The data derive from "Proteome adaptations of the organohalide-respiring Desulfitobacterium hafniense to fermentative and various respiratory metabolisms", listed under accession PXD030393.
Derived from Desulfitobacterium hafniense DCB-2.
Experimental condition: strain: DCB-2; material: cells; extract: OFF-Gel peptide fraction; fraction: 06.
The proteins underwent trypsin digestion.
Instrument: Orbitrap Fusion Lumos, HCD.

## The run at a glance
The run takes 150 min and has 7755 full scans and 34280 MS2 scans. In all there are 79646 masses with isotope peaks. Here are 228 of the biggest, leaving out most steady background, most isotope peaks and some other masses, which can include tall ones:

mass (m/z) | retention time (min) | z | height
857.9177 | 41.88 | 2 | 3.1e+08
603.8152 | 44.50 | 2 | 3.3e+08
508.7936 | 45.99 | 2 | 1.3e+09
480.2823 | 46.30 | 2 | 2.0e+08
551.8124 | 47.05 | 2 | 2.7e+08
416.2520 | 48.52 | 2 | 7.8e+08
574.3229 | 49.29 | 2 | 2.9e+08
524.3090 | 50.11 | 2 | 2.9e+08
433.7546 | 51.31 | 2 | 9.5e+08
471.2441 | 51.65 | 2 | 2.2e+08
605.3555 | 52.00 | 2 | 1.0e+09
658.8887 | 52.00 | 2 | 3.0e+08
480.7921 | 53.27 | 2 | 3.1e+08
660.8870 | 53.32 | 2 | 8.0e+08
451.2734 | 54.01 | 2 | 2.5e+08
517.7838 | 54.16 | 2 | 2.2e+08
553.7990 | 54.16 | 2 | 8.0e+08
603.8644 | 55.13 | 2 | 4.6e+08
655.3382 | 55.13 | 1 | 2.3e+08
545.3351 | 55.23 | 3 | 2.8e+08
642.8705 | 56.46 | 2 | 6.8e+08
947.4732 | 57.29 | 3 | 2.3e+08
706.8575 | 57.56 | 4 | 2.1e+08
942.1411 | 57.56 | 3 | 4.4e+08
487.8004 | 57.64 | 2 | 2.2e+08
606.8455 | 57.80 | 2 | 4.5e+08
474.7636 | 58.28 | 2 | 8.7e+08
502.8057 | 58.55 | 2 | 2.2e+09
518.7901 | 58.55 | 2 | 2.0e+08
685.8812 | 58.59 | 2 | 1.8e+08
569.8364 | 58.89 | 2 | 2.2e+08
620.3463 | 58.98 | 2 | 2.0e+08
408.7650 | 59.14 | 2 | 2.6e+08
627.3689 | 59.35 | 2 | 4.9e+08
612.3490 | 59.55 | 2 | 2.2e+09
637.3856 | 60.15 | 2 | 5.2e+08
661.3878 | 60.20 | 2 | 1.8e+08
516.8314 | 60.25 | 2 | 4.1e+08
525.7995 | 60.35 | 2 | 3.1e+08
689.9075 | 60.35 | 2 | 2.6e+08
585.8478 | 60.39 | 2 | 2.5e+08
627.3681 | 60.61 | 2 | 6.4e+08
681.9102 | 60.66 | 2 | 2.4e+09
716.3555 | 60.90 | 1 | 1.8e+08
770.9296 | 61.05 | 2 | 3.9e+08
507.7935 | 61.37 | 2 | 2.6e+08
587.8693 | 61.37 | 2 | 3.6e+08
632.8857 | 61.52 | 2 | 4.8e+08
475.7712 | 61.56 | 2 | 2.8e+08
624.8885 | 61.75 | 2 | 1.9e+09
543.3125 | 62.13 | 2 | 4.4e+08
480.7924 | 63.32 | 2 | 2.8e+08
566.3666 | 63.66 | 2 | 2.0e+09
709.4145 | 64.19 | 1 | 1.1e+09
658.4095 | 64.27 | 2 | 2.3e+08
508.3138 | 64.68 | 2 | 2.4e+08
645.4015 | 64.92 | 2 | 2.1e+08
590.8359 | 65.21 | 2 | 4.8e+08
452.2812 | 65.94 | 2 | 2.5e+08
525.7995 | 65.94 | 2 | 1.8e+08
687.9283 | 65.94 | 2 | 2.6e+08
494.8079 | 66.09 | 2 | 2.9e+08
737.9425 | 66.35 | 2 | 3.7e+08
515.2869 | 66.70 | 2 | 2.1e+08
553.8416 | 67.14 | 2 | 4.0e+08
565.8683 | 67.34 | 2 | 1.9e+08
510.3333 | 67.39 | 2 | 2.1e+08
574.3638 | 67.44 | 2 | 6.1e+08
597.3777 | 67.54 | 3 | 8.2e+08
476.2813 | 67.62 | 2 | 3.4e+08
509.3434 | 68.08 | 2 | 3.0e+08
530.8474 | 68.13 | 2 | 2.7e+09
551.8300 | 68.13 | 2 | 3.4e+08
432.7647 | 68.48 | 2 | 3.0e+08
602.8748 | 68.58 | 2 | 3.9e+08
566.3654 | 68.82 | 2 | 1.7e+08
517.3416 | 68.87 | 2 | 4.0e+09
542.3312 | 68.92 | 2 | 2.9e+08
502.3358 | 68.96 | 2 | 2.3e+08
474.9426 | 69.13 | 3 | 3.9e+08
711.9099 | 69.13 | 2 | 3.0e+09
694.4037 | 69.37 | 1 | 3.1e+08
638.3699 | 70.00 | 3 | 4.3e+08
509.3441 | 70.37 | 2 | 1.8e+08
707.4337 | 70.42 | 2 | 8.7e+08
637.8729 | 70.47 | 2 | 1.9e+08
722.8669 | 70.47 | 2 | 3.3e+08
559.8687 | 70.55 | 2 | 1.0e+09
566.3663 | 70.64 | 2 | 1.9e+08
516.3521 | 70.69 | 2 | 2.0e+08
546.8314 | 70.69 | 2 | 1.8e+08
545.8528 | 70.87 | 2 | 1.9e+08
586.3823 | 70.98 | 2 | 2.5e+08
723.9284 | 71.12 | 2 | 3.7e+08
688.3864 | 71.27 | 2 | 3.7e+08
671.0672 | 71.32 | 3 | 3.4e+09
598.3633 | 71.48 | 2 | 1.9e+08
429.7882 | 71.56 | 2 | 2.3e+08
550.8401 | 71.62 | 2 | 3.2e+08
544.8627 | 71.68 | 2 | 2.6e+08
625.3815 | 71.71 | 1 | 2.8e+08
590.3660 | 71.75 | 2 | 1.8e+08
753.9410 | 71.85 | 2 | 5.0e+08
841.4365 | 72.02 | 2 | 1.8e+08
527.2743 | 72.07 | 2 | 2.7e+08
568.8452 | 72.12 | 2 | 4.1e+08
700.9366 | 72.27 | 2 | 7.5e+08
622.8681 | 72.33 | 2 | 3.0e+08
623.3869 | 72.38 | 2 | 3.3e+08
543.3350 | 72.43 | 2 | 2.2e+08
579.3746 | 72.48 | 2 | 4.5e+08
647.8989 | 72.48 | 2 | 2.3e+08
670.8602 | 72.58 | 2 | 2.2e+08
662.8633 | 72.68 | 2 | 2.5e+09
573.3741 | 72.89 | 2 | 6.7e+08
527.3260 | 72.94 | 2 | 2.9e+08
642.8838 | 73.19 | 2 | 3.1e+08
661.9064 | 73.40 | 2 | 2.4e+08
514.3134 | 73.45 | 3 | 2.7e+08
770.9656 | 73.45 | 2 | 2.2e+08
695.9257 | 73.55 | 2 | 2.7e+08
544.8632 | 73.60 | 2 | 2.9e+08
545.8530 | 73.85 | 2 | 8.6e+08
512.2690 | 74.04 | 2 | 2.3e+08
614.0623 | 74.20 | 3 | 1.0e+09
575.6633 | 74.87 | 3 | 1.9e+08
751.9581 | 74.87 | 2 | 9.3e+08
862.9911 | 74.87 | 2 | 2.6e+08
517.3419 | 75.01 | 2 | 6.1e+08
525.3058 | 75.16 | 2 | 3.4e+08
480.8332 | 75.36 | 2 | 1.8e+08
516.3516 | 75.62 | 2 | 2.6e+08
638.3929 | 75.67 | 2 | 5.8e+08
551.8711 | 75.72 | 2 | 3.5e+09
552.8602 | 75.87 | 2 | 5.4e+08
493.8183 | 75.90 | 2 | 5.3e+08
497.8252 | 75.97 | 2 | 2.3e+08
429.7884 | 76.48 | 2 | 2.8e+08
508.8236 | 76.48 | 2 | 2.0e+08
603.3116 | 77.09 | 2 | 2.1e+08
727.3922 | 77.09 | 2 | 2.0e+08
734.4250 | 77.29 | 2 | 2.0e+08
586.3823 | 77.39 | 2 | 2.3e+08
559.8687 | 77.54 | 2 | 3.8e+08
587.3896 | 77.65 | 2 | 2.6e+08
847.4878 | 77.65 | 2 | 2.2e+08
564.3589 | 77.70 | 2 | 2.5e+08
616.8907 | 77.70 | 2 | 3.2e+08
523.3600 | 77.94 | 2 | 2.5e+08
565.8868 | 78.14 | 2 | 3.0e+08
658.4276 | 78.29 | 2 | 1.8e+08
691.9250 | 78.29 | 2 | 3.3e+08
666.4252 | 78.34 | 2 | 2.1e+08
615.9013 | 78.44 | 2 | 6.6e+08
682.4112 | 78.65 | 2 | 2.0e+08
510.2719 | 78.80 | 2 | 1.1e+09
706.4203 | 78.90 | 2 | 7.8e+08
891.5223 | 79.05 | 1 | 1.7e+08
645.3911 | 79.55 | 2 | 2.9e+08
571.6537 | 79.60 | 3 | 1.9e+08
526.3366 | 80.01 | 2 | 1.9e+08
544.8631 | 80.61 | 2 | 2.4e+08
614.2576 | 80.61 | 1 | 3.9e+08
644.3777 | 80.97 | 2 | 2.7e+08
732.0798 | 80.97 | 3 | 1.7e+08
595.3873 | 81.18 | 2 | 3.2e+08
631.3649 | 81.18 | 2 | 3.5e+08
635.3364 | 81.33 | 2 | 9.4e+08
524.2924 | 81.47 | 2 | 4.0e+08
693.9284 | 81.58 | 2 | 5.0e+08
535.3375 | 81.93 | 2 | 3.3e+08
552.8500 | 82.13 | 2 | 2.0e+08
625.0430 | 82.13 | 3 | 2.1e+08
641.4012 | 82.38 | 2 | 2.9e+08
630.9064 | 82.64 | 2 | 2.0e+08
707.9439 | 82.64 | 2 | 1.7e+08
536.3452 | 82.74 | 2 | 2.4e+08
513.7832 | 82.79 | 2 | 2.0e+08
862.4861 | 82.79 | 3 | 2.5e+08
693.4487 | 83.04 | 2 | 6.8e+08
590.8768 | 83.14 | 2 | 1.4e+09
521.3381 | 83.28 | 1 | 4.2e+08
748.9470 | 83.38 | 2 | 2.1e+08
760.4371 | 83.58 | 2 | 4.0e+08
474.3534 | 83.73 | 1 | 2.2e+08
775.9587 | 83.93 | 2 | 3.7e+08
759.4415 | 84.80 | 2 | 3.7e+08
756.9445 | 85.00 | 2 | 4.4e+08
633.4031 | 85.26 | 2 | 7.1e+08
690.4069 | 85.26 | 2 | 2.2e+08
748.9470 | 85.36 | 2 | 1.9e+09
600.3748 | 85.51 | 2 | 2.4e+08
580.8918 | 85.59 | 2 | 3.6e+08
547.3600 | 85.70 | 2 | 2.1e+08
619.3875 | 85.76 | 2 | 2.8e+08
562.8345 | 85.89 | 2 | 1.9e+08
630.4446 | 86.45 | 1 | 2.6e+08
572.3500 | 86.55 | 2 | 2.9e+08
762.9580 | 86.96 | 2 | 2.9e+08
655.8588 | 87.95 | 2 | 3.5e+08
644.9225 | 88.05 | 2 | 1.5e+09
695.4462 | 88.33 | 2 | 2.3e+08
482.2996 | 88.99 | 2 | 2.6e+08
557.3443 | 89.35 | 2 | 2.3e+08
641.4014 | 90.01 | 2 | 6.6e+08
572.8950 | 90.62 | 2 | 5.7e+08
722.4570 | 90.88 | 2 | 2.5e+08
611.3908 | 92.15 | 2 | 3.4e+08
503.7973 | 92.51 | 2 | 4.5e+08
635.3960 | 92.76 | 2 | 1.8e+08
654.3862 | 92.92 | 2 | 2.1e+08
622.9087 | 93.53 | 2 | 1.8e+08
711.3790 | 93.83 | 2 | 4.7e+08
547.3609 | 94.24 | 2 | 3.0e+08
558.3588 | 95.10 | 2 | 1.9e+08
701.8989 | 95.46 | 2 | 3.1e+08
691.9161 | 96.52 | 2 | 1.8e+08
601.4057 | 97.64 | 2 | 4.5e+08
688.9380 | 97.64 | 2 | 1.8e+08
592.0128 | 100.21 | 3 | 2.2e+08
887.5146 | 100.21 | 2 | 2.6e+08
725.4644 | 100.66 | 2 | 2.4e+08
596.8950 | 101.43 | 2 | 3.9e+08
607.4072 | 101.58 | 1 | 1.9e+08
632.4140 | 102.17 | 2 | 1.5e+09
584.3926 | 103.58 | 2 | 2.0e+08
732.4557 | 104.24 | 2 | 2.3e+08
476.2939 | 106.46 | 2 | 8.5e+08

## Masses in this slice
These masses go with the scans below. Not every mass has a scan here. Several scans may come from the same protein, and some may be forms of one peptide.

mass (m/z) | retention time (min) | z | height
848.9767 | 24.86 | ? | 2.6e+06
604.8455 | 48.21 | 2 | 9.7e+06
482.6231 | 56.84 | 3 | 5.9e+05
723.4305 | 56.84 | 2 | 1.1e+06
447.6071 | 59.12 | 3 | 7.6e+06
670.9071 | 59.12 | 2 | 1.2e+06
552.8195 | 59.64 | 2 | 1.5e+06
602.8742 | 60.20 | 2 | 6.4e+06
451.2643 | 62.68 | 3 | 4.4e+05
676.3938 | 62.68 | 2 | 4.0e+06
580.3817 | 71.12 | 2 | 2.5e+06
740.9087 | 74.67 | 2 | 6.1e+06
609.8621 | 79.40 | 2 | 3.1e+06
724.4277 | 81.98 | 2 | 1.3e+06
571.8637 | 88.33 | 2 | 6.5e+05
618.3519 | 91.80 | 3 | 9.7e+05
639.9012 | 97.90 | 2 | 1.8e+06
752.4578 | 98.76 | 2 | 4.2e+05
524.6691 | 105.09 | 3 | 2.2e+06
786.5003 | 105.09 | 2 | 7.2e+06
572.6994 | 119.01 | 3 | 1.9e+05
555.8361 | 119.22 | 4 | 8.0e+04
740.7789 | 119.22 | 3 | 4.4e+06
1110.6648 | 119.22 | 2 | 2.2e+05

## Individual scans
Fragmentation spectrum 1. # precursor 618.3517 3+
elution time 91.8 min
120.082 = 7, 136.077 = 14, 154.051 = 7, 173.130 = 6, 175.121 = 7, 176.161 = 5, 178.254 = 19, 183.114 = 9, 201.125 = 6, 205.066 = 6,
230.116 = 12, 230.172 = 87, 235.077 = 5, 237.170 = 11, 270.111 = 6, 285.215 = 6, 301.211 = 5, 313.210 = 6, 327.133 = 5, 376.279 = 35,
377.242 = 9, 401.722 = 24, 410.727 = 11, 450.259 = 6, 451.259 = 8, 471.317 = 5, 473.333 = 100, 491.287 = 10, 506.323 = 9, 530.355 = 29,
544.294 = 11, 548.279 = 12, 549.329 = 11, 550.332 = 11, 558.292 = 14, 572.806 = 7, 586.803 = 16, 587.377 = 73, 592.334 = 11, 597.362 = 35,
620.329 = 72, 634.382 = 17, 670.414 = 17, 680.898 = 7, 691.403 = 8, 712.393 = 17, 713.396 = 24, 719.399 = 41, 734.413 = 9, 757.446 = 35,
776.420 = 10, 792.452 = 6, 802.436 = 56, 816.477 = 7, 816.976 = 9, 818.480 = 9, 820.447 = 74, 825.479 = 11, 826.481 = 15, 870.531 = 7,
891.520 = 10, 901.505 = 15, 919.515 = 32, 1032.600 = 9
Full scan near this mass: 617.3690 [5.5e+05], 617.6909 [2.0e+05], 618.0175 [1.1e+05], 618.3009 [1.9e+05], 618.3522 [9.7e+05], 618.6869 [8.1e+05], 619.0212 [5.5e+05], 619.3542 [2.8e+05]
Peak annotations: 376.28 y1, 473.33 y2, 237.17 y2^2, 530.36 y3, 587.38 y4, 734.41 y5, 377.24 b1, 491.29 b3, 620.33 b4, 719.40 b5, 820.45 b6, 919.52 b7, 1032.60 b8, 670.41 y5-CH4SO, 757.45 y6-CH4SO, 870.53 y7-CH4SO, 802.44 b6-H2O, 901.51 b7-H2O, 592.33 a4, 691.40 a5, 792.45 a6, 891.52 a7, 173.13 internal VT-CO, 183.11 internal VT-H2O, 201.13 internal VT, 205.07 internal M[Oxidation]G, 235.08 internal SM[Oxidation], 120.08 Imm-F, 230.17 tag ion
Putative peptide: [TMT6plex]-FGGEVTVLSM[Oxidation]GGPK[TMT6plex], confident, 99%
Protein: Electron transfer flavoprotein subunit beta (Dhaf_4535, B8FWN8)

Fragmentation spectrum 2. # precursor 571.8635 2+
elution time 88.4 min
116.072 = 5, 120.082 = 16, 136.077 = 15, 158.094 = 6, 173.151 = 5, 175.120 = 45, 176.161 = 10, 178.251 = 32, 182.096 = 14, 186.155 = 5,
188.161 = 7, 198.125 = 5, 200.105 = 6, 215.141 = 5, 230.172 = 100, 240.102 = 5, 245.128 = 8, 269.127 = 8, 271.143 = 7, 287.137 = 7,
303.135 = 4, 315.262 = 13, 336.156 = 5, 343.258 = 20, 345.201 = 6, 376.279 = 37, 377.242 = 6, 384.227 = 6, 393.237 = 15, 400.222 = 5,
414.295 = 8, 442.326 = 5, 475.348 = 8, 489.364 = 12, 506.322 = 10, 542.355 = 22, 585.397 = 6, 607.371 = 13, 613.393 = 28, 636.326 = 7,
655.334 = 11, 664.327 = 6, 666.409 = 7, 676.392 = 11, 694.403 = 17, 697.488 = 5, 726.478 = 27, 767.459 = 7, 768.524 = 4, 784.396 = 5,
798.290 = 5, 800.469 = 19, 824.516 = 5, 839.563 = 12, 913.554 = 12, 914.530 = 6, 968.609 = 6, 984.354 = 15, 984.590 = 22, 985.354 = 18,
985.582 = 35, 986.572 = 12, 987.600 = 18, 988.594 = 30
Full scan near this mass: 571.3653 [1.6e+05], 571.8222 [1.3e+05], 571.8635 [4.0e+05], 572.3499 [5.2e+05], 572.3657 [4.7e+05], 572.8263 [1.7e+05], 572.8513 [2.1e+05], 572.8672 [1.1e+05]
Peak annotations: 175.12 y1, 800.47 y7, 343.26 b1, 414.30 b2, 542.36 b3, 613.39 b4, 726.48 b5, 839.56 b6, 968.61 b7, 158.09 y1-NH3, 287.14 y2-NH3, 400.22 y3-NH3, 315.26 a1, 585.40 a4, 271.14 internal AQA, 384.23 internal AQAL, 230.17 tag ion
Putative peptide: [TMT6plex]-LAQALLER, confident, 99%
Protein: Single-stranded-DNA-specific exonuclease RecJ (Dhaf_3611, B8FQU1)

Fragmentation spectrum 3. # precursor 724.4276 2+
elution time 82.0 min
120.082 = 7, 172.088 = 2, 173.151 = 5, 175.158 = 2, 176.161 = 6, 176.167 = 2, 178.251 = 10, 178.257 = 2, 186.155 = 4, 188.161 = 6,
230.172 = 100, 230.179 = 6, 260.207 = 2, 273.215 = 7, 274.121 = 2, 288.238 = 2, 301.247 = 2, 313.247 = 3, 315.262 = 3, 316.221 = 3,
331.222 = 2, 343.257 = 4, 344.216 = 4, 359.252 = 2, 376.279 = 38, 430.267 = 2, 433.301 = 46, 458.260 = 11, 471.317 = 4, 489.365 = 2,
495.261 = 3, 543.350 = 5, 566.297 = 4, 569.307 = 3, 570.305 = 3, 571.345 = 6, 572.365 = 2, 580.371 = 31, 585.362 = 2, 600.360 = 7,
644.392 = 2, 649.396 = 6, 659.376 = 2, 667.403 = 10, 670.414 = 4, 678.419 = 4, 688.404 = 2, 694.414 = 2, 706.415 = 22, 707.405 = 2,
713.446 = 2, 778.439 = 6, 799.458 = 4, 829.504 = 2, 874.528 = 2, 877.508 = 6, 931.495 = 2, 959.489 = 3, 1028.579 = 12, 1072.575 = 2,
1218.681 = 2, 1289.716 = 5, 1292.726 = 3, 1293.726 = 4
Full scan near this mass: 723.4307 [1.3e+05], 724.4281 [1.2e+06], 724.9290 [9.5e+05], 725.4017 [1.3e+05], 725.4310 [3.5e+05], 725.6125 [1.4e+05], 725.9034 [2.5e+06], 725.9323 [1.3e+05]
Peak annotations: 376.28 y1, 489.37 y2, 649.40 y3, 778.44 y4, 877.51 y5, 344.22 b1, 458.26 b2, 571.35 b3, 670.41 b4, 799.46 b5, 959.49 b6, 1072.58 b7, 359.25 y1-NH3, 316.22 a1, 430.27 a2, 543.35 a3, 931.50 a6, 230.17 tag ion
Putative peptide: [TMT6plex]-NNIVEC[Carbamidomethyl]LK[TMT6plex], confident, 99%
Protein: Glucose-6-phosphate isomerase (pgi, B8G1G1)

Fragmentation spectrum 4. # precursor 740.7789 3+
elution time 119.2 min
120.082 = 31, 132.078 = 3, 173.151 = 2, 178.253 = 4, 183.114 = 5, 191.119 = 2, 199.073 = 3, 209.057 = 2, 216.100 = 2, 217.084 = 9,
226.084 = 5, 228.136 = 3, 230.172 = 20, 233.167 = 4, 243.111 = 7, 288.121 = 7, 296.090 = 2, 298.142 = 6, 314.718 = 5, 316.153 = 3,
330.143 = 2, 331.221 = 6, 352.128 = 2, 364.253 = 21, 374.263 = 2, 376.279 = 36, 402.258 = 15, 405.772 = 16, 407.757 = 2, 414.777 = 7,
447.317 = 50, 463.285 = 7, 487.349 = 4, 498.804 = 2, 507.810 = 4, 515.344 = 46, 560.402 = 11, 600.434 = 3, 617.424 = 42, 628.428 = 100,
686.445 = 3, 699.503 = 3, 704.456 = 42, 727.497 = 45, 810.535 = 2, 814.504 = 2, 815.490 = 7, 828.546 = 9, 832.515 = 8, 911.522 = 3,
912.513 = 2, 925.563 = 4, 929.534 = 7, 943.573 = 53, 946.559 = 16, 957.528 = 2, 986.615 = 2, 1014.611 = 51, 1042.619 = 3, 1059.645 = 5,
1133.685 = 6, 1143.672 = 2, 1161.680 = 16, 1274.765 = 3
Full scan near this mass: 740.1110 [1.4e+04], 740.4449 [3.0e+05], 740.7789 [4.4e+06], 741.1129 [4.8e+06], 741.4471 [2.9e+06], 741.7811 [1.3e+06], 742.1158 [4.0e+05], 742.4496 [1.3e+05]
Peak annotations: 376.28 y1, 447.32 y2, 560.40 y3, 617.42 y4, 704.46 y5, 832.52 y6, 946.56 y7, 1059.65 y8, 331.22 b1, 402.26 b2, 515.34 b3, 628.43 b4, 727.50 b5, 828.55 b6, 943.57 b7, 1014.61 b8, 1161.68 b9, 1274.77 b10, 686.45 y5-H2O, 814.50 y6-H2O, 815.49 y6-NH3, 407.76 y6-H2O^2, 929.53 y7-NH3, 1042.62 y8-NH3, 810.54 b6-H2O, 925.56 b7-H2O, 1143.67 b9-H2O, 374.26 a2, 487.35 a3, 600.43 a4, 699.50 a5, 986.62 a8, 1133.69 a9, 199.07 internal TD-H2O, 216.10 internal QS, 217.08 internal TD, 228.14 internal LN, 243.11 internal NQ, 288.12 internal TDA, 298.14 internal VTD-H2O, 316.15 internal VTD, 330.14 internal NQS, 120.08 Imm-F, 230.17 tag ion
Putative peptide: [TMT6plex]-TALLVTDAFLNQSGLAK[TMT6plex], confident, 99%
Protein: Iron-containing alcohol dehydrogenase (Dhaf_0514, B8FUT5)

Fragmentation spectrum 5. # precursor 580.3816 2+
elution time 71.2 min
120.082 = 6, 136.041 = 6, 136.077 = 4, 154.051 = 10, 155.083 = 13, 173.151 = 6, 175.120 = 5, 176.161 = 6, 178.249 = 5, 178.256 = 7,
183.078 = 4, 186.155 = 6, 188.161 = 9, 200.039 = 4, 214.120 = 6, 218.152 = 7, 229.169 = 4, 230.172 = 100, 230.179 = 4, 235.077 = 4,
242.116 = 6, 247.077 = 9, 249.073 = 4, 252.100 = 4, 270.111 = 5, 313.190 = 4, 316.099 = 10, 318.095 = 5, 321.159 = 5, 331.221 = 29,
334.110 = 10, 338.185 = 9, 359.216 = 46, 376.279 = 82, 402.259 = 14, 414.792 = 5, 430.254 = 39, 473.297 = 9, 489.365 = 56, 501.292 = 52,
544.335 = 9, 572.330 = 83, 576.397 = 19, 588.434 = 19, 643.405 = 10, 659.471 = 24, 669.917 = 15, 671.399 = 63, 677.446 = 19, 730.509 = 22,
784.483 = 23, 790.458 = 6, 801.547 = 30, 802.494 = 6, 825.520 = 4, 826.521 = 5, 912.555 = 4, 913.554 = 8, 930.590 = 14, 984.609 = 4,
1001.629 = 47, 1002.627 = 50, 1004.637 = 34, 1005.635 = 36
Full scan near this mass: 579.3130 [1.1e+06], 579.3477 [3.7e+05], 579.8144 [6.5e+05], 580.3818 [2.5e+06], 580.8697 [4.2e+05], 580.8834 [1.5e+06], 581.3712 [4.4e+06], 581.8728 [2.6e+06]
Peak annotations: 376.28 y1, 489.37 y2, 588.43 y3, 659.47 y4, 730.51 y5, 801.55 y6, 359.22 b1, 430.25 b2, 501.29 b3, 572.33 b4, 671.40 b5, 784.48 b6, 331.22 a1, 402.26 a2, 473.30 a3, 544.34 a4, 643.41 a5, 214.12 internal AAA, 313.19 internal AAAV, 230.17 tag ion
Putative peptide: [TMT6plex]-EAAAVLK[TMT6plex], confident, 99%
Protein: CRISPR-associated HD domain protein (Dhaf_2186, B8FSK9)

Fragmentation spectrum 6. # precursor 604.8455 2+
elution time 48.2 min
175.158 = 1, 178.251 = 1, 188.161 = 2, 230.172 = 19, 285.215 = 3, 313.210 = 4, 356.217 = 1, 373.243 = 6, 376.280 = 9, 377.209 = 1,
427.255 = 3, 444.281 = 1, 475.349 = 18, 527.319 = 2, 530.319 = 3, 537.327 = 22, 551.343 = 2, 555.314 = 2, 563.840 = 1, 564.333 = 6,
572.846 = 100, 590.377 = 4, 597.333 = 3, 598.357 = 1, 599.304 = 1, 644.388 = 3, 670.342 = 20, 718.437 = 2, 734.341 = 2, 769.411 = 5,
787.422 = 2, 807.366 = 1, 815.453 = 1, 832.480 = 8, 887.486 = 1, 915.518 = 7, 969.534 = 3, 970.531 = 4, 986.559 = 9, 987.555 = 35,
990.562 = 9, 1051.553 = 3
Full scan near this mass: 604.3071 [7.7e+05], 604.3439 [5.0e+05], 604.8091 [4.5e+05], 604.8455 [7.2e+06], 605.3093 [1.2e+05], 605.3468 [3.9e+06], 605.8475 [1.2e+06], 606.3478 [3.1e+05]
Peak annotations: 376.28 y1, 475.35 y2, 718.44 y4, 734.34 b5, 230.17 tag ion
Putative peptide: [TMT6plex]-GM[Oxidation]GENVK[TMT6plex], unlikely, 35%
Protein: Alcohol dehydrogenase 1 (ADH1, P00330, Saccharomyces cerevisiae), a common contaminant, if the peptide is right

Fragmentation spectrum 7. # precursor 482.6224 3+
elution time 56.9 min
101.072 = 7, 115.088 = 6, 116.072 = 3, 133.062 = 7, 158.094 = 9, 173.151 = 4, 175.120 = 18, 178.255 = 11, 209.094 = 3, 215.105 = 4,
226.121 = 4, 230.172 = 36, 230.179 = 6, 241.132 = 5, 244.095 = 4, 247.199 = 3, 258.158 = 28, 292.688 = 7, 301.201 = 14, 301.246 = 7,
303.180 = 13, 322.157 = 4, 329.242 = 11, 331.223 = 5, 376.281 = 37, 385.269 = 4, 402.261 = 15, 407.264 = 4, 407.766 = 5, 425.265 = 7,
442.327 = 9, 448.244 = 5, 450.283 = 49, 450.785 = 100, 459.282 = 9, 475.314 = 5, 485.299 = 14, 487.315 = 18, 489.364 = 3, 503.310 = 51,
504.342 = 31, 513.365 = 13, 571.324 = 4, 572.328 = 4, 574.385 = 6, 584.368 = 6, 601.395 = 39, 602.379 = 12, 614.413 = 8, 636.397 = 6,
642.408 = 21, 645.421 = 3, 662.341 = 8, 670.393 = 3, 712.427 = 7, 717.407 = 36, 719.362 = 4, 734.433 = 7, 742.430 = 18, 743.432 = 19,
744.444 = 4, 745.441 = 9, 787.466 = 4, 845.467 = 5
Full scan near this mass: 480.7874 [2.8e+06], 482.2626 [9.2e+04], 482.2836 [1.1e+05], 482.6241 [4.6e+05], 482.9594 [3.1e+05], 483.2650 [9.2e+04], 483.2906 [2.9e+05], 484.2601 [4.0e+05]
Peak annotations: 376.28 y1, 504.34 y2, 601.40 y3, 301.20 y3^2, 331.22 b1, 402.26 b2, 503.31 b3, 602.38 b4, 717.41 b5, 845.47 b6, 487.32 y2-NH3, 292.69 y3-NH3^2, 712.43 y4-NH3, 485.30 b3-H2O, 584.37 b4-H2O, 475.31 a3, 574.39 a4, 101.07 Imm-Q, 230.17 tag ion
Putative peptide: [TMT6plex]-TATVDQPQK[TMT6plex], confident, 99%
Protein: Phosphoribosylformylglycinamidine synthase (Dhaf_1471, B8FNZ8)

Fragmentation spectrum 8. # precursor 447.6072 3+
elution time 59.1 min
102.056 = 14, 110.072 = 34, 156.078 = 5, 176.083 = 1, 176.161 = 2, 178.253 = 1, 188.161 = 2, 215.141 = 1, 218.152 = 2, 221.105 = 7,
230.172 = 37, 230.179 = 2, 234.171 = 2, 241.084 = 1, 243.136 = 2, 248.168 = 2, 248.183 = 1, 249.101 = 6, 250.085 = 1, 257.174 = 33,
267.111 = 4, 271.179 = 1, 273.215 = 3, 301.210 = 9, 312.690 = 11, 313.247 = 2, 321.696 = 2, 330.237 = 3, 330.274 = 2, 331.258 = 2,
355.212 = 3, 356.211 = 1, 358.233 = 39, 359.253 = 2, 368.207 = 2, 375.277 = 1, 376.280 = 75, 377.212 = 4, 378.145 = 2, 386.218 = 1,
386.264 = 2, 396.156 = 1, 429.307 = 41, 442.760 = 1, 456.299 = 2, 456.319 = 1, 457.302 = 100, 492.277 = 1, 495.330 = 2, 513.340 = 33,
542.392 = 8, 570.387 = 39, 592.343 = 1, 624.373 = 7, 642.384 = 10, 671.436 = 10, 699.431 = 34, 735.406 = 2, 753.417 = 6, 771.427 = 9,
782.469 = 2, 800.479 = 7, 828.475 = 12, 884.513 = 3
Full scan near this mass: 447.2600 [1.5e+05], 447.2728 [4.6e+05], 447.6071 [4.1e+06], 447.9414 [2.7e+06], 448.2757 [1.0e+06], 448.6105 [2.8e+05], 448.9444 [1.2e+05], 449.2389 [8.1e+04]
Peak annotations: 376.28 y1, 513.34 y2, 257.17 y2^2, 642.38 y3, 321.70 y3^2, 771.43 y4, 386.22 y4^2, 884.51 y5, 442.76 y5^2, 301.21 b1, 358.23 b2, 457.30 b3, 570.39 b4, 699.43 b5, 828.48 b6, 359.25 y1-NH3, 495.33 y2-H2O, 624.37 y3-H2O, 312.69 y3-H2O^2, 753.42 y4-H2O, 377.21 y4-H2O^2, 273.22 a1, 330.24 a2, 429.31 a3, 542.39 a4, 671.44 a5, 800.48 a6, 215.14 internal IE-CO, 243.14 internal IE, 249.10 internal EH-H2O, 267.11 internal EH, 378.15 internal EEH-H2O, 396.16 internal EEH, 102.06 Imm-E, 110.07 Imm-H, 230.17 tag ion
Putative peptide: [TMT6plex]-AGVIEEHK[TMT6plex], confident, 99%
Protein: Aminomethyltransferase (gcvT, B8FT33)

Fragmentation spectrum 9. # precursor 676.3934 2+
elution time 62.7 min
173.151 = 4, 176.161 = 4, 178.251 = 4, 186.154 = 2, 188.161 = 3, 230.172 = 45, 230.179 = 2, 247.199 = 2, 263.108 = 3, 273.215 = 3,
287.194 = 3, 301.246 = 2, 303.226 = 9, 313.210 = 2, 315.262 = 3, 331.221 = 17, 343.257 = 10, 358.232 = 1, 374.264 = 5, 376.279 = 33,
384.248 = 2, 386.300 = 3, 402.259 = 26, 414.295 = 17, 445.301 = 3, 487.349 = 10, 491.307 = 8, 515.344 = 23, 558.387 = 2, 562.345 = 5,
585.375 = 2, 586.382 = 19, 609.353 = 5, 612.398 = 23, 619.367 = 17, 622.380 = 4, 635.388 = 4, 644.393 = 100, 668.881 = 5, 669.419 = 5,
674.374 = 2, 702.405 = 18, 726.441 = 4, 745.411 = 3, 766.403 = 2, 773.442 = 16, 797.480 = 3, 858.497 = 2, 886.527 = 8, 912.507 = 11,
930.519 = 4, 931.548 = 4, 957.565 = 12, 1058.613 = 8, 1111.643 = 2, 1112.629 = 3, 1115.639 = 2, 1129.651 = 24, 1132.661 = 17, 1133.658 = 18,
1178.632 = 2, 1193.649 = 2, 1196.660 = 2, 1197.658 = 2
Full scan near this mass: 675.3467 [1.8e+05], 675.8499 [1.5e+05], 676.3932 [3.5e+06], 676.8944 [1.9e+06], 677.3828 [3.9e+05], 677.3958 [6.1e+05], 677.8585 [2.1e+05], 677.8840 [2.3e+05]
Peak annotations: 376.28 y1, 491.31 y2, 562.35 y3, 619.37 y4, 766.40 y5, 331.22 b1, 402.26 b2, 515.34 b3, 586.38 b4, 702.41 y5-CH4SO, 773.44 y6-CH4SO, 886.53 y7-CH4SO, 957.57 y8-CH4SO, 384.25 b2-H2O, 669.42 b5-CH4SO, 726.44 b6-CH4SO, 797.48 b7-CH4SO, 912.51 b8-CH4SO, 303.23 a1, 374.26 a2, 487.35 a3, 558.39 a4, 644.39 prec-CH4SO^2, 230.17 tag ion
Putative peptide: [TMT6plex]-TALAM[Oxidation]GADK[TMT6plex], confident, 99%
Protein: Electron transfer flavoprotein subunit beta (Dhaf_4535, B8FWN8)

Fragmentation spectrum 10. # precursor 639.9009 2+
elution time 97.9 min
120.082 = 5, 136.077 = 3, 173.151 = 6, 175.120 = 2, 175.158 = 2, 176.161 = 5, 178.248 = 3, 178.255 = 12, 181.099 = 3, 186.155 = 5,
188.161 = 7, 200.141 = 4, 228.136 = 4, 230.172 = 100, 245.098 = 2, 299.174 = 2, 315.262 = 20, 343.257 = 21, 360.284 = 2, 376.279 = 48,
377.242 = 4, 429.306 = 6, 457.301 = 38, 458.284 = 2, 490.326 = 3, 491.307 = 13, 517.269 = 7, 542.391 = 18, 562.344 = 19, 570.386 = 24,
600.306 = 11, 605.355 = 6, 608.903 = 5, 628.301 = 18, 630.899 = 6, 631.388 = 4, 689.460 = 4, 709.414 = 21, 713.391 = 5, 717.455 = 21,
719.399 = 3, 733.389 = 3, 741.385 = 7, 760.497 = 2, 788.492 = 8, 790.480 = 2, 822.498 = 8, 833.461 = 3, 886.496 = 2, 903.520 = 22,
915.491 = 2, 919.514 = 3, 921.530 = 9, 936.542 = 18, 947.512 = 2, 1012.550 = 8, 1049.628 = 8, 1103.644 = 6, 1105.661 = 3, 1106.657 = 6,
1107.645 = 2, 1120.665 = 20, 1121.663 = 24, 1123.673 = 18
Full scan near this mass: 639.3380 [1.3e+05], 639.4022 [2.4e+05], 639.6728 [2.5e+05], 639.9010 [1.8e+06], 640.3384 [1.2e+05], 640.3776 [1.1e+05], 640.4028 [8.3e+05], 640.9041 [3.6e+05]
Peak annotations: 376.28 y1, 491.31 y2, 562.34 y3, 709.41 y4, 822.50 y5, 936.54 y6, 343.26 b1, 457.30 b2, 570.39 b3, 717.46 b4, 788.49 b5, 903.52 b6, 919.51 y6-NH3, 886.50 b6-NH3, 315.26 a1, 429.31 a2, 542.39 a3, 689.46 a4, 760.50 a5, 630.90 prec-H2O^2, 631.39 prec-NH3^2, 200.14 internal NL-CO, 228.14 internal NL, 120.08 Imm-F, 230.17 tag ion
Putative peptide: [TMT6plex]-LNLFADK[TMT6plex], confident, 99%
Protein: Uncharacterized protein (Dhaf_1267, B8G1A9)

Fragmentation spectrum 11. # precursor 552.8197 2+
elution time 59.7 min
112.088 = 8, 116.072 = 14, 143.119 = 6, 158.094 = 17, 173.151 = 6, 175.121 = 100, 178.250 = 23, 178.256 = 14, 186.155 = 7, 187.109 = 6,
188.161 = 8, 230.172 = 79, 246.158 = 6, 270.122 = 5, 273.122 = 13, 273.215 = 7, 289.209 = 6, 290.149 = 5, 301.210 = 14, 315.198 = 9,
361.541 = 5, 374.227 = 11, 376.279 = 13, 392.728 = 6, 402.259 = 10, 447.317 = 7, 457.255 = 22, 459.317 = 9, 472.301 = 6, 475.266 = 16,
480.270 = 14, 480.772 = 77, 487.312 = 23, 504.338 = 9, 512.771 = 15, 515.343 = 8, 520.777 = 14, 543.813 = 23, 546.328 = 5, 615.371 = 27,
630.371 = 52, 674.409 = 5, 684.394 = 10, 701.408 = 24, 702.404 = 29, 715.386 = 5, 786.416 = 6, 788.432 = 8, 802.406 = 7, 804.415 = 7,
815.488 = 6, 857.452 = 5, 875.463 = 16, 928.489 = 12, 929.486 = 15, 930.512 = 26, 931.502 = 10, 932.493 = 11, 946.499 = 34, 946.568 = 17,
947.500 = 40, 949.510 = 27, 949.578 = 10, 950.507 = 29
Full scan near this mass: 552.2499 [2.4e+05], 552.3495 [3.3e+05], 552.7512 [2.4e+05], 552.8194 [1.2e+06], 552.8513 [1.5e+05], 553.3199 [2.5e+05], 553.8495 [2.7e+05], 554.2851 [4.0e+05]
Peak annotations: 175.12 y1, 290.15 y2, 788.43 y7, 374.23 b2, 487.31 b3, 615.37 b4, 702.40 b5, 815.49 b6, 930.51 b7, 158.09 y1-NH3, 273.12 y2-NH3, 684.39 b5-H2O, 289.21 a1, 459.32 a3, 674.41 a5, 543.81 prec-H2O^2, 112.09 Imm-R-NH3, 230.17 tag ion
Putative peptide: [TMT6plex]-SGLQSIDR, probable, 95%
Protein: FAD dependent oxidoreductase (Dhaf_4237, B8FUH4)

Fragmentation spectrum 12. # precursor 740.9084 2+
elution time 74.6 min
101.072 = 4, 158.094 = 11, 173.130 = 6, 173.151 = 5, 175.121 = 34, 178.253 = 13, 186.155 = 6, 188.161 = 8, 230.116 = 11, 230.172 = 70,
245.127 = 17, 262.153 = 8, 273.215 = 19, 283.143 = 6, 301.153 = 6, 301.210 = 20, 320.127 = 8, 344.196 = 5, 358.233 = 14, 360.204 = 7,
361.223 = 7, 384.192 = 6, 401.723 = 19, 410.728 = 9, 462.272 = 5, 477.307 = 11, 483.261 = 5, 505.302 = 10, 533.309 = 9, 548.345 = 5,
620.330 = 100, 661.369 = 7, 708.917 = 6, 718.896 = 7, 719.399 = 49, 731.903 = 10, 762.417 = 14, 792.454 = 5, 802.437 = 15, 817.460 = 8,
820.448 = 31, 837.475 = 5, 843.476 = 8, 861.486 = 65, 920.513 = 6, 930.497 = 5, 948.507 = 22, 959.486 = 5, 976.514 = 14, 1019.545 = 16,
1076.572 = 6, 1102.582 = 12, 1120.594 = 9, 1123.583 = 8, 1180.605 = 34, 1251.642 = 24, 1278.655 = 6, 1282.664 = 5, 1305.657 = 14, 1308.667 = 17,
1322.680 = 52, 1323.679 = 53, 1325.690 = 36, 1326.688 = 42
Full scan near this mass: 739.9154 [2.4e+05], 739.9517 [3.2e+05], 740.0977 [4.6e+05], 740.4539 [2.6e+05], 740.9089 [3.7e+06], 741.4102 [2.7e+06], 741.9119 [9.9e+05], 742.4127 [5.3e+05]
Peak annotations: 175.12 y1, 262.15 y2, 361.22 y3, 462.27 y4, 533.31 y5, 661.37 y6, 762.42 y7, 861.49 y8, 976.51 y9, 1123.58 y10, 1180.61 y11, 301.21 b1, 358.23 b2, 505.30 b3, 620.33 b4, 719.40 b5, 820.45 b6, 948.51 b7, 1019.55 b8, 1120.59 b9, 158.09 y1-NH3, 245.13 y2-NH3, 344.20 y3-NH3, 843.48 y8-H2O, 959.49 y9-NH3, 802.44 b6-H2O, 930.50 b7-H2O, 1102.58 b9-H2O, 273.22 a1, 477.31 a3, 792.45 a6, 920.51 a7, 731.90 prec-H2O^2, 230.12 internal TQ, 283.14 internal TQA-H2O, 301.15 internal TQA, 320.13 internal GFD, 101.07 Imm-Q, 230.17 tag ion
Putative peptide: [TMT6plex]-AGFDVTQATVSR, confident, 99%
Protein: Arginine repressor (argR, B8FQ41)

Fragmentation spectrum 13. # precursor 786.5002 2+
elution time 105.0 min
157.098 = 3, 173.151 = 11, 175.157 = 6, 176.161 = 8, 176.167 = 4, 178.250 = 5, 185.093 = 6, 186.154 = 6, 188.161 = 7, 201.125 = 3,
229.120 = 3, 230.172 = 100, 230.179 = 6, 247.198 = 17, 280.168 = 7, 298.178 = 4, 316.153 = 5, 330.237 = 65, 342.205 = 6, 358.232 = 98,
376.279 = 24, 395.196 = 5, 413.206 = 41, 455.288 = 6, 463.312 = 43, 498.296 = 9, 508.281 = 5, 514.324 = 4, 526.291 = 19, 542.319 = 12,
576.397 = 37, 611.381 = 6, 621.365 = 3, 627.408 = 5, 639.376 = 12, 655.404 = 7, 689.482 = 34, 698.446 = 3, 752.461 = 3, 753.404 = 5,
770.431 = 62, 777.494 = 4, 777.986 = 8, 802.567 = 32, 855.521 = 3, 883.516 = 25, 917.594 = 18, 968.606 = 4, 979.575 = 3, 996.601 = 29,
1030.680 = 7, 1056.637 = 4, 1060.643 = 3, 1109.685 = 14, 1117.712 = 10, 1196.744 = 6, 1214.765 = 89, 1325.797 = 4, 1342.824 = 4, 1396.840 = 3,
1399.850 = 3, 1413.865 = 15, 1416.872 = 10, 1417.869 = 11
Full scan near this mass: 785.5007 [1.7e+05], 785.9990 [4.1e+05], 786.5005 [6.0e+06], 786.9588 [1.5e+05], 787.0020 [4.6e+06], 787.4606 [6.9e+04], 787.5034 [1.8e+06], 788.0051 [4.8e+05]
Peak annotations: 376.28 y1, 463.31 y2, 576.40 y3, 689.48 y4, 802.57 y5, 917.59 y6, 1030.68 y7, 1117.71 y8, 1214.77 y9, 358.23 b1, 455.29 b2, 542.32 b3, 655.40 b4, 770.43 b5, 883.52 b6, 996.60 b7, 1109.69 b8, 753.40 b5-NH3, 979.58 b7-NH3, 330.24 a1, 514.32 a3, 627.41 a4, 855.52 a6, 968.61 a7, 777.49 prec-H2O^2, 777.99 prec-NH3^2, 157.10 internal PS-CO, 185.09 internal PS, 201.13 internal SL, 229.12 internal LD, 280.17 internal PSL-H2O, 298.18 internal PSL, 316.15 internal SLD, 342.21 internal LDI, 413.21 internal PSLD, 526.29 internal PSLDI, 639.38 internal PSLDIL, 230.17 tag ion
Putative peptide: [TMT6plex]-QPSLDILLSK[TMT6plex], confident, 99%
Protein: DNA-directed RNA polymerase subunit omega (rpoZ, B8FSC1)

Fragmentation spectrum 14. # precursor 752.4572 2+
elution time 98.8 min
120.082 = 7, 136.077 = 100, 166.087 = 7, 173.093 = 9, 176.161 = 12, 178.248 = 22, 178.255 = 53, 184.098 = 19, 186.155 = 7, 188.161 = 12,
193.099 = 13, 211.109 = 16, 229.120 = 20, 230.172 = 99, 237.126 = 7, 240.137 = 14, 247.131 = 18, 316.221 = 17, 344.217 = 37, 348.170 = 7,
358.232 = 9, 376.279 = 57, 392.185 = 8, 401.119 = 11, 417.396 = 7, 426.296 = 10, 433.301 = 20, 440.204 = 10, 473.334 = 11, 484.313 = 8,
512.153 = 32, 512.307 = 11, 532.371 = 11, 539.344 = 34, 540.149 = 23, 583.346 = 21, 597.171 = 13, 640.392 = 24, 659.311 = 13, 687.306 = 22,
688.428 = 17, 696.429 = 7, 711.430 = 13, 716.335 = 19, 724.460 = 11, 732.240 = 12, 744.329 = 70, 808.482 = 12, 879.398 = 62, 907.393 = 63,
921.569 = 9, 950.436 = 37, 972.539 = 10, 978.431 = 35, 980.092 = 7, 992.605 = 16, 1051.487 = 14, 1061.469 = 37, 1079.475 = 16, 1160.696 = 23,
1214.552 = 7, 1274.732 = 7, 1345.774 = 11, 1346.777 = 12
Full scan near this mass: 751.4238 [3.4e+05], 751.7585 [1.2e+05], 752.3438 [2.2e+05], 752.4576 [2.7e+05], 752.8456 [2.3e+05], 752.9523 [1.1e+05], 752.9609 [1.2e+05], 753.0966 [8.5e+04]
Peak annotations: 376.28 y1, 433.30 y2, 532.37 y3, 808.48 y5, 921.57 y6, 992.61 y7, 1160.70 y9, 344.22 b1, 512.31 b3, 583.35 b4, 696.43 b5, 972.54 b7, 316.22 a1, 484.31 a3, 120.08 Imm-F, 230.17 tag ion
Putative peptide: [TMT6plex]-NPAALFEVGK[TMT6plex], confident, 99%
Protein: Smf/DprA SLOG domain-containing protein (Dhaf_0674, B8FVV3)

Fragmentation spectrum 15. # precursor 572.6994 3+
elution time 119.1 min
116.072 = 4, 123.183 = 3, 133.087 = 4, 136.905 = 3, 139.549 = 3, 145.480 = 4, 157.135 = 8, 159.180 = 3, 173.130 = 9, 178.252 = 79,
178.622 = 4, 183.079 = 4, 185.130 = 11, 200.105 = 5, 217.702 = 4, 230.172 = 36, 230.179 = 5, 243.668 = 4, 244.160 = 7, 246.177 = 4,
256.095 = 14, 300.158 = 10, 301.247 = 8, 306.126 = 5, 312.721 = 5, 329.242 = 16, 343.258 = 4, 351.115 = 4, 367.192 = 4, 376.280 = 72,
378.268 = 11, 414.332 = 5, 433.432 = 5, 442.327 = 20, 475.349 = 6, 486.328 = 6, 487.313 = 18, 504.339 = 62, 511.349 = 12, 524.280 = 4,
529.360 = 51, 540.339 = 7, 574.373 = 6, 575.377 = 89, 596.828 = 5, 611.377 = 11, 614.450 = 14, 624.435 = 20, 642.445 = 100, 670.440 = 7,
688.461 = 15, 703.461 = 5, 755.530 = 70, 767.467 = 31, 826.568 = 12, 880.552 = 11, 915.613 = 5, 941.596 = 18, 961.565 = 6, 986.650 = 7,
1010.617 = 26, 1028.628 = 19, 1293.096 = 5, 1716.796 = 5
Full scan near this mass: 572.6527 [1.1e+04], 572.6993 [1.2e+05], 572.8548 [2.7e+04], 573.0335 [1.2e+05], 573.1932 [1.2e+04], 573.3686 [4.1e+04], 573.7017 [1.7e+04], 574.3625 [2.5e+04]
Peak annotations: 376.28 y1, 504.34 y2, 575.38 y3, 688.46 y4, 961.57 y7, 329.24 b1, 442.33 b2, 529.36 b3, 642.45 b4, 755.53 b5, 826.57 b6, 941.60 b7, 1028.63 b8, 486.33 y2-H2O, 487.31 y2-NH3, 244.16 y2-NH3^2, 511.35 b3-H2O, 624.44 b4-H2O, 1010.62 b8-H2O, 301.25 a1, 414.33 a2, 614.45 a4, 157.14 internal LA-CO, 185.13 internal LA, 200.11 internal AQ, 300.16 internal LAD, 230.17 tag ion
Putative peptide: [TMT6plex]-VISILADSLAQK[TMT6plex], confident, 99%
Protein: Smf/DprA SLOG domain-containing protein (Dhaf_0674, B8FVV3)

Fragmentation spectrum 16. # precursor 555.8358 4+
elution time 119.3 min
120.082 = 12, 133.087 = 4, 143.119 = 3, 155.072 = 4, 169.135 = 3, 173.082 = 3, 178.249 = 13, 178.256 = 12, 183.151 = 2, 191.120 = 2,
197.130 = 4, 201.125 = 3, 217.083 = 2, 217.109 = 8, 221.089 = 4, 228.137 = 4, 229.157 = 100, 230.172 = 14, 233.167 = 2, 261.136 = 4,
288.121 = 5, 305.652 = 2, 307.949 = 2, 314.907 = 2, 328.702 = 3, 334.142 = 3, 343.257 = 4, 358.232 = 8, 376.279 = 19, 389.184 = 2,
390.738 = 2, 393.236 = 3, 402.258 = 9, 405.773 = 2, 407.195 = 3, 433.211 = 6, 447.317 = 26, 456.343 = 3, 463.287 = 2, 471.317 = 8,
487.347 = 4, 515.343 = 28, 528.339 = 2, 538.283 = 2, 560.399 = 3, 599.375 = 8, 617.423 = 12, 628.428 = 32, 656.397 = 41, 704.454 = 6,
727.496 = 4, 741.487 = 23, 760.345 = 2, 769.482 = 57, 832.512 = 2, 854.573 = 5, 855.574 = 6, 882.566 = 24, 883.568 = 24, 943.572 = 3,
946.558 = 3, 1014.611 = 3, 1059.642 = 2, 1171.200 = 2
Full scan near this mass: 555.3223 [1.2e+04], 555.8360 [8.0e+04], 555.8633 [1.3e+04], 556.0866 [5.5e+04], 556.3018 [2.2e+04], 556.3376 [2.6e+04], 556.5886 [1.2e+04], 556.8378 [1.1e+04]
The same neutral mass as scan 4, in a different charge state and at about the same time. The peaks in common include that scan's y1, y2, y3, y4, y5, y6, y7 and y8.
Peak annotations: 376.28 y1, 447.32 y2, 560.40 y3, 617.42 y4, 704.45 y5, 832.51 y6, 946.56 y7, 1059.64 y8, 402.26 b2, 515.34 b3, 628.43 b4, 727.50 b5, 943.57 b7, 1014.61 b8, 487.35 a3, 288.12 internal TDA, 334.14 internal DAF, 120.08 Imm-F, 230.17 tag ion
Putative peptide: [TMT6plex]-TALLVTDAFLNQSGLAK[TMT6plex], confident, 99%
Protein: Iron-containing alcohol dehydrogenase (Dhaf_0514, B8FUT5)

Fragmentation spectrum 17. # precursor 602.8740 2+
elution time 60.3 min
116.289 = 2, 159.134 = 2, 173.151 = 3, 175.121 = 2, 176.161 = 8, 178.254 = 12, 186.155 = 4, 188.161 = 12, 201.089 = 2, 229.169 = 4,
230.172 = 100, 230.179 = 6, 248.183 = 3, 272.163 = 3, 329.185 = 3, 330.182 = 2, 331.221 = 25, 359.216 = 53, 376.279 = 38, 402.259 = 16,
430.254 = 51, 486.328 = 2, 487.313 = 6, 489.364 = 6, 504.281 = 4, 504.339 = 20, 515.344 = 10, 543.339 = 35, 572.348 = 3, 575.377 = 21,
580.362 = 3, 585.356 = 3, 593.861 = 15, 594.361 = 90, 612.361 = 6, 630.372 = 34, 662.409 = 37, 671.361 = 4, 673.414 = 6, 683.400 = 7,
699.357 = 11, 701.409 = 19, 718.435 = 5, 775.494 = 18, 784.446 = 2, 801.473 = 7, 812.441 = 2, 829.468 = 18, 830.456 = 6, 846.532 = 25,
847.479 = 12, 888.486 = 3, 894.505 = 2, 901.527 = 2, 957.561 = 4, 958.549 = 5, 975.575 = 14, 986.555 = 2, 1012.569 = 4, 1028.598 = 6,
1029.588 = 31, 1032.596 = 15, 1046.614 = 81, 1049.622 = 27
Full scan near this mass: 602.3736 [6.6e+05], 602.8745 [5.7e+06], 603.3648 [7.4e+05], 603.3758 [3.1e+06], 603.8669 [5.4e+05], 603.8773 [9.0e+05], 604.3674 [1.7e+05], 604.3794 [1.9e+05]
Peak annotations: 376.28 y1, 504.34 y2, 575.38 y3, 662.41 y4, 775.49 y5, 846.53 y6, 359.22 b1, 430.25 b2, 543.34 b3, 630.37 b4, 701.41 b5, 829.47 b6, 486.33 y2-H2O, 487.31 y2-NH3, 612.36 b4-H2O, 683.40 b5-H2O, 812.44 b6-NH3, 331.22 a1, 402.26 a2, 515.34 a3, 673.41 a5, 801.47 a6, 594.36 prec-NH3^2, 272.16 internal ALS, 230.17 tag ion
Putative peptide: [TMT6plex]-EALSAQK[TMT6plex], confident, 99%
Protein: Aminomethyltransferase (gcvT, B8FT33)

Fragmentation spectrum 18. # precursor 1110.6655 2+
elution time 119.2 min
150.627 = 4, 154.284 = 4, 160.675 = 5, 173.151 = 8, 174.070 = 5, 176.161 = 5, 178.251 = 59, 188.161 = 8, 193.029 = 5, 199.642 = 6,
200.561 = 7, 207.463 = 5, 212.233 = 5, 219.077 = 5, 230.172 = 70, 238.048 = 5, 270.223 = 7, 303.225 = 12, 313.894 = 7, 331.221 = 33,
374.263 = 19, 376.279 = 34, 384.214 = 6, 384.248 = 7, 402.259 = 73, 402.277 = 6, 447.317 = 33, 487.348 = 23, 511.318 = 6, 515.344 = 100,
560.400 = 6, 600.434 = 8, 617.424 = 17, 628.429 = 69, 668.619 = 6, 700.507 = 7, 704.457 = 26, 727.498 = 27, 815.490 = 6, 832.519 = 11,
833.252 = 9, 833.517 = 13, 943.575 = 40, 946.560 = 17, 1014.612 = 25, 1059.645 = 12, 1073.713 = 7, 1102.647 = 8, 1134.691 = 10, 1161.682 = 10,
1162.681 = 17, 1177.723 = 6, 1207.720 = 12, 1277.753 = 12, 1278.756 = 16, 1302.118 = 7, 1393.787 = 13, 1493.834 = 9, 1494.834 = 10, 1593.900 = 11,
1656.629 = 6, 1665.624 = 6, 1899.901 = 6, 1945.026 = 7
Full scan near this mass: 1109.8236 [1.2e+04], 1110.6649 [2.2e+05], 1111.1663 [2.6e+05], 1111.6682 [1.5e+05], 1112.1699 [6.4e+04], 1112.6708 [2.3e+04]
The same neutral mass as scan 4, in a different charge state and at about the same time. Shared peaks include scan 4's y1, y2, y3, y4, y5, y6, y7 and y8.
Peak annotations: 376.28 y1, 447.32 y2, 560.40 y3, 617.42 y4, 704.46 y5, 832.52 y6, 946.56 y7, 1059.65 y8, 1277.75 y10, 1493.83 y12, 331.22 b1, 402.26 b2, 515.34 b3, 628.43 b4, 727.50 b5, 943.58 b7, 1014.61 b8, 1161.68 b9, 815.49 y6-NH3, 384.25 b2-H2O, 303.23 a1, 374.26 a2, 487.35 a3, 600.43 a4, 230.17 tag ion, 1278.76 y10 isotope, 1494.83 y12 isotope
Putative peptide: [TMT6plex]-TALLVTDAFLNQSGLAK[TMT6plex], confident, 99%
Protein: Iron-containing alcohol dehydrogenase (Dhaf_0514, B8FUT5)

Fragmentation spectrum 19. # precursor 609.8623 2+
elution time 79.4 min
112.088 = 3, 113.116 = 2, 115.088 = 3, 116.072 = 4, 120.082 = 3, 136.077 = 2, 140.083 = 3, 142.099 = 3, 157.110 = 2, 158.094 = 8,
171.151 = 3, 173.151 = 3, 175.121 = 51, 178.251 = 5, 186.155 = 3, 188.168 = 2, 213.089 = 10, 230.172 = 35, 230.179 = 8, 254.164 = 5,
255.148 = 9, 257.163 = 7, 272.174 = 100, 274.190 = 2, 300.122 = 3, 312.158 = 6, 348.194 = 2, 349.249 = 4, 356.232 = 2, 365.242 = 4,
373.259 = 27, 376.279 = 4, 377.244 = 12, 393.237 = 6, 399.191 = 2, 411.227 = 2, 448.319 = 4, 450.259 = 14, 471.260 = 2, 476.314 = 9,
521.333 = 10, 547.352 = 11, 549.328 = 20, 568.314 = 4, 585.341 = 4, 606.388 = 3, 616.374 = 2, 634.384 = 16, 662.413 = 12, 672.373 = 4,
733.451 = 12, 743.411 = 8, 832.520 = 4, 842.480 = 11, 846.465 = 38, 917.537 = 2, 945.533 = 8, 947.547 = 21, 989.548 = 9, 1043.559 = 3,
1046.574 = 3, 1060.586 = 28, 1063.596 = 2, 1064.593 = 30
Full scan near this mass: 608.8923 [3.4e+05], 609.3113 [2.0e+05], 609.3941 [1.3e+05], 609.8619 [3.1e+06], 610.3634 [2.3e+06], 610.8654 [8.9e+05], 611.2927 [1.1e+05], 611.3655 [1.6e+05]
Peak annotations: 175.12 y1, 274.19 y2, 373.26 y3, 585.34 y5, 672.37 y6, 743.41 y7, 842.48 y8, 377.24 b1, 476.31 b2, 547.35 b3, 634.38 b4, 846.47 b6, 945.53 b7, 157.11 y1-H2O, 158.09 y1-NH3, 257.16 y2-NH3, 356.23 y3-NH3, 471.26 y4-NH3, 568.31 y5-NH3, 616.37 b4-H2O, 349.25 a1, 448.32 a2, 606.39 a4, 917.54 a7, 300.12 internal SPD, 312.16 internal PDV, 399.19 internal SPDV, 411.23 internal PDVV, 112.09 Imm-R-NH3, 120.08 Imm-F, 230.17 tag ion
Putative peptide: [TMT6plex]-FVASPDVVR, confident, 99%
Protein: Phosphoribosylformylglycinamidine synthase (Dhaf_1471, B8FNZ8)

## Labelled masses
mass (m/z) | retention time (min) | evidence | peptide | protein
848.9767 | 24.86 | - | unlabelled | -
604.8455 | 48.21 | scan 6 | [TMT6plex]-GM[Oxidation]GENVK[TMT6plex] (only a guess) | ADH1 of Saccharomyces cerevisiae, a contaminant, if the peptide is right
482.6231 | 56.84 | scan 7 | [TMT6plex]-TATVDQPQK[TMT6plex] | Phosphoribosylformylglycinamidine synthase (B8FNZ8)
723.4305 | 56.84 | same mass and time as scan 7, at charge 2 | [TMT6plex]-TATVDQPQK[TMT6plex] | Phosphoribosylformylglycinamidine synthase (B8FNZ8)
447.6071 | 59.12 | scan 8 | [TMT6plex]-AGVIEEHK[TMT6plex] | gcvT
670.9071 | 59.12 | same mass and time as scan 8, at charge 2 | [TMT6plex]-AGVIEEHK[TMT6plex] | gcvT
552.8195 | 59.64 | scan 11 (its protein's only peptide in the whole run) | [TMT6plex]-SGLQSIDR | FAD dependent oxidoreductase (B8FUH4) (rests on one peptide)
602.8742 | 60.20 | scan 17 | [TMT6plex]-EALSAQK[TMT6plex] | gcvT
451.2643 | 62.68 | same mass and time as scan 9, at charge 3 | [TMT6plex]-TALAM[Oxidation]GADK[TMT6plex] | Electron transfer flavoprotein subunit beta (B8FWN8)
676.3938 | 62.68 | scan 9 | [TMT6plex]-TALAM[Oxidation]GADK[TMT6plex] | Electron transfer flavoprotein subunit beta (B8FWN8)
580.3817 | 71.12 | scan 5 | [TMT6plex]-EAAAVLK[TMT6plex] | CRISPR-associated HD domain protein (B8FSK9)
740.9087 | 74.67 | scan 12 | [TMT6plex]-AGFDVTQATVSR | argR
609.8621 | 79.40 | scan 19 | [TMT6plex]-FVASPDVVR | Phosphoribosylformylglycinamidine synthase (B8FNZ8)
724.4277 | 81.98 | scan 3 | [TMT6plex]-NNIVEC[Carbamidomethyl]LK[TMT6plex] | pgi
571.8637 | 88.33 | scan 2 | [TMT6plex]-LAQALLER | Single-stranded-DNA-specific exonuclease RecJ (B8FQU1)
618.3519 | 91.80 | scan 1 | [TMT6plex]-FGGEVTVLSM[Oxidation]GGPK[TMT6plex] | Electron transfer flavoprotein subunit beta (B8FWN8)
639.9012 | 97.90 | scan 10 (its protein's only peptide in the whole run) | [TMT6plex]-LNLFADK[TMT6plex] | Uncharacterized protein (B8G1A9) (rests on one peptide)
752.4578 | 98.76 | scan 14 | [TMT6plex]-NPAALFEVGK[TMT6plex] | Smf/DprA SLOG domain-containing protein (B8FVV3)
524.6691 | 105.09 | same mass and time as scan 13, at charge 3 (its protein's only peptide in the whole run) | [TMT6plex]-QPSLDILLSK[TMT6plex] | rpoZ (rests on one peptide)
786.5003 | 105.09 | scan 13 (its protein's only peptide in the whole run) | [TMT6plex]-QPSLDILLSK[TMT6plex] | rpoZ (rests on one peptide)
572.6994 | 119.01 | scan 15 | [TMT6plex]-VISILADSLAQK[TMT6plex] | Smf/DprA SLOG domain-containing protein (B8FVV3)
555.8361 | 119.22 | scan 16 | [TMT6plex]-TALLVTDAFLNQSGLAK[TMT6plex] | Iron-containing alcohol dehydrogenase (B8FUT5)
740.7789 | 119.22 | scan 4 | [TMT6plex]-TALLVTDAFLNQSGLAK[TMT6plex] | Iron-containing alcohol dehydrogenase (B8FUT5)
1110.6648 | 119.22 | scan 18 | [TMT6plex]-TALLVTDAFLNQSGLAK[TMT6plex] | Iron-containing alcohol dehydrogenase (B8FUT5)

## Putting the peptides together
- Scans 1 and 9: 2 peptides of Electron transfer flavoprotein subunit beta (Dhaf_4535, B8FWN8). These scans cover residues 52-65 and 72-80 of its 260 residues.
- Scans 7 and 19: 2 peptides of Phosphoribosylformylglycinamidine synthase (Dhaf_1471, B8FNZ8). These scans cover residues 994-1002 and 1196-1204 of its 1284 residues.
- Scans 8 and 17: 2 peptides of Aminomethyltransferase (gcvT, B8FT33). These scans cover residues 33-40 and 272-278 of its 365 residues.
- Scans 14 and 15: 2 peptides of Smf/DprA SLOG domain-containing protein (Dhaf_0674, B8FVV3). These scans cover residues 50-59 and 191-202 of its 413 residues.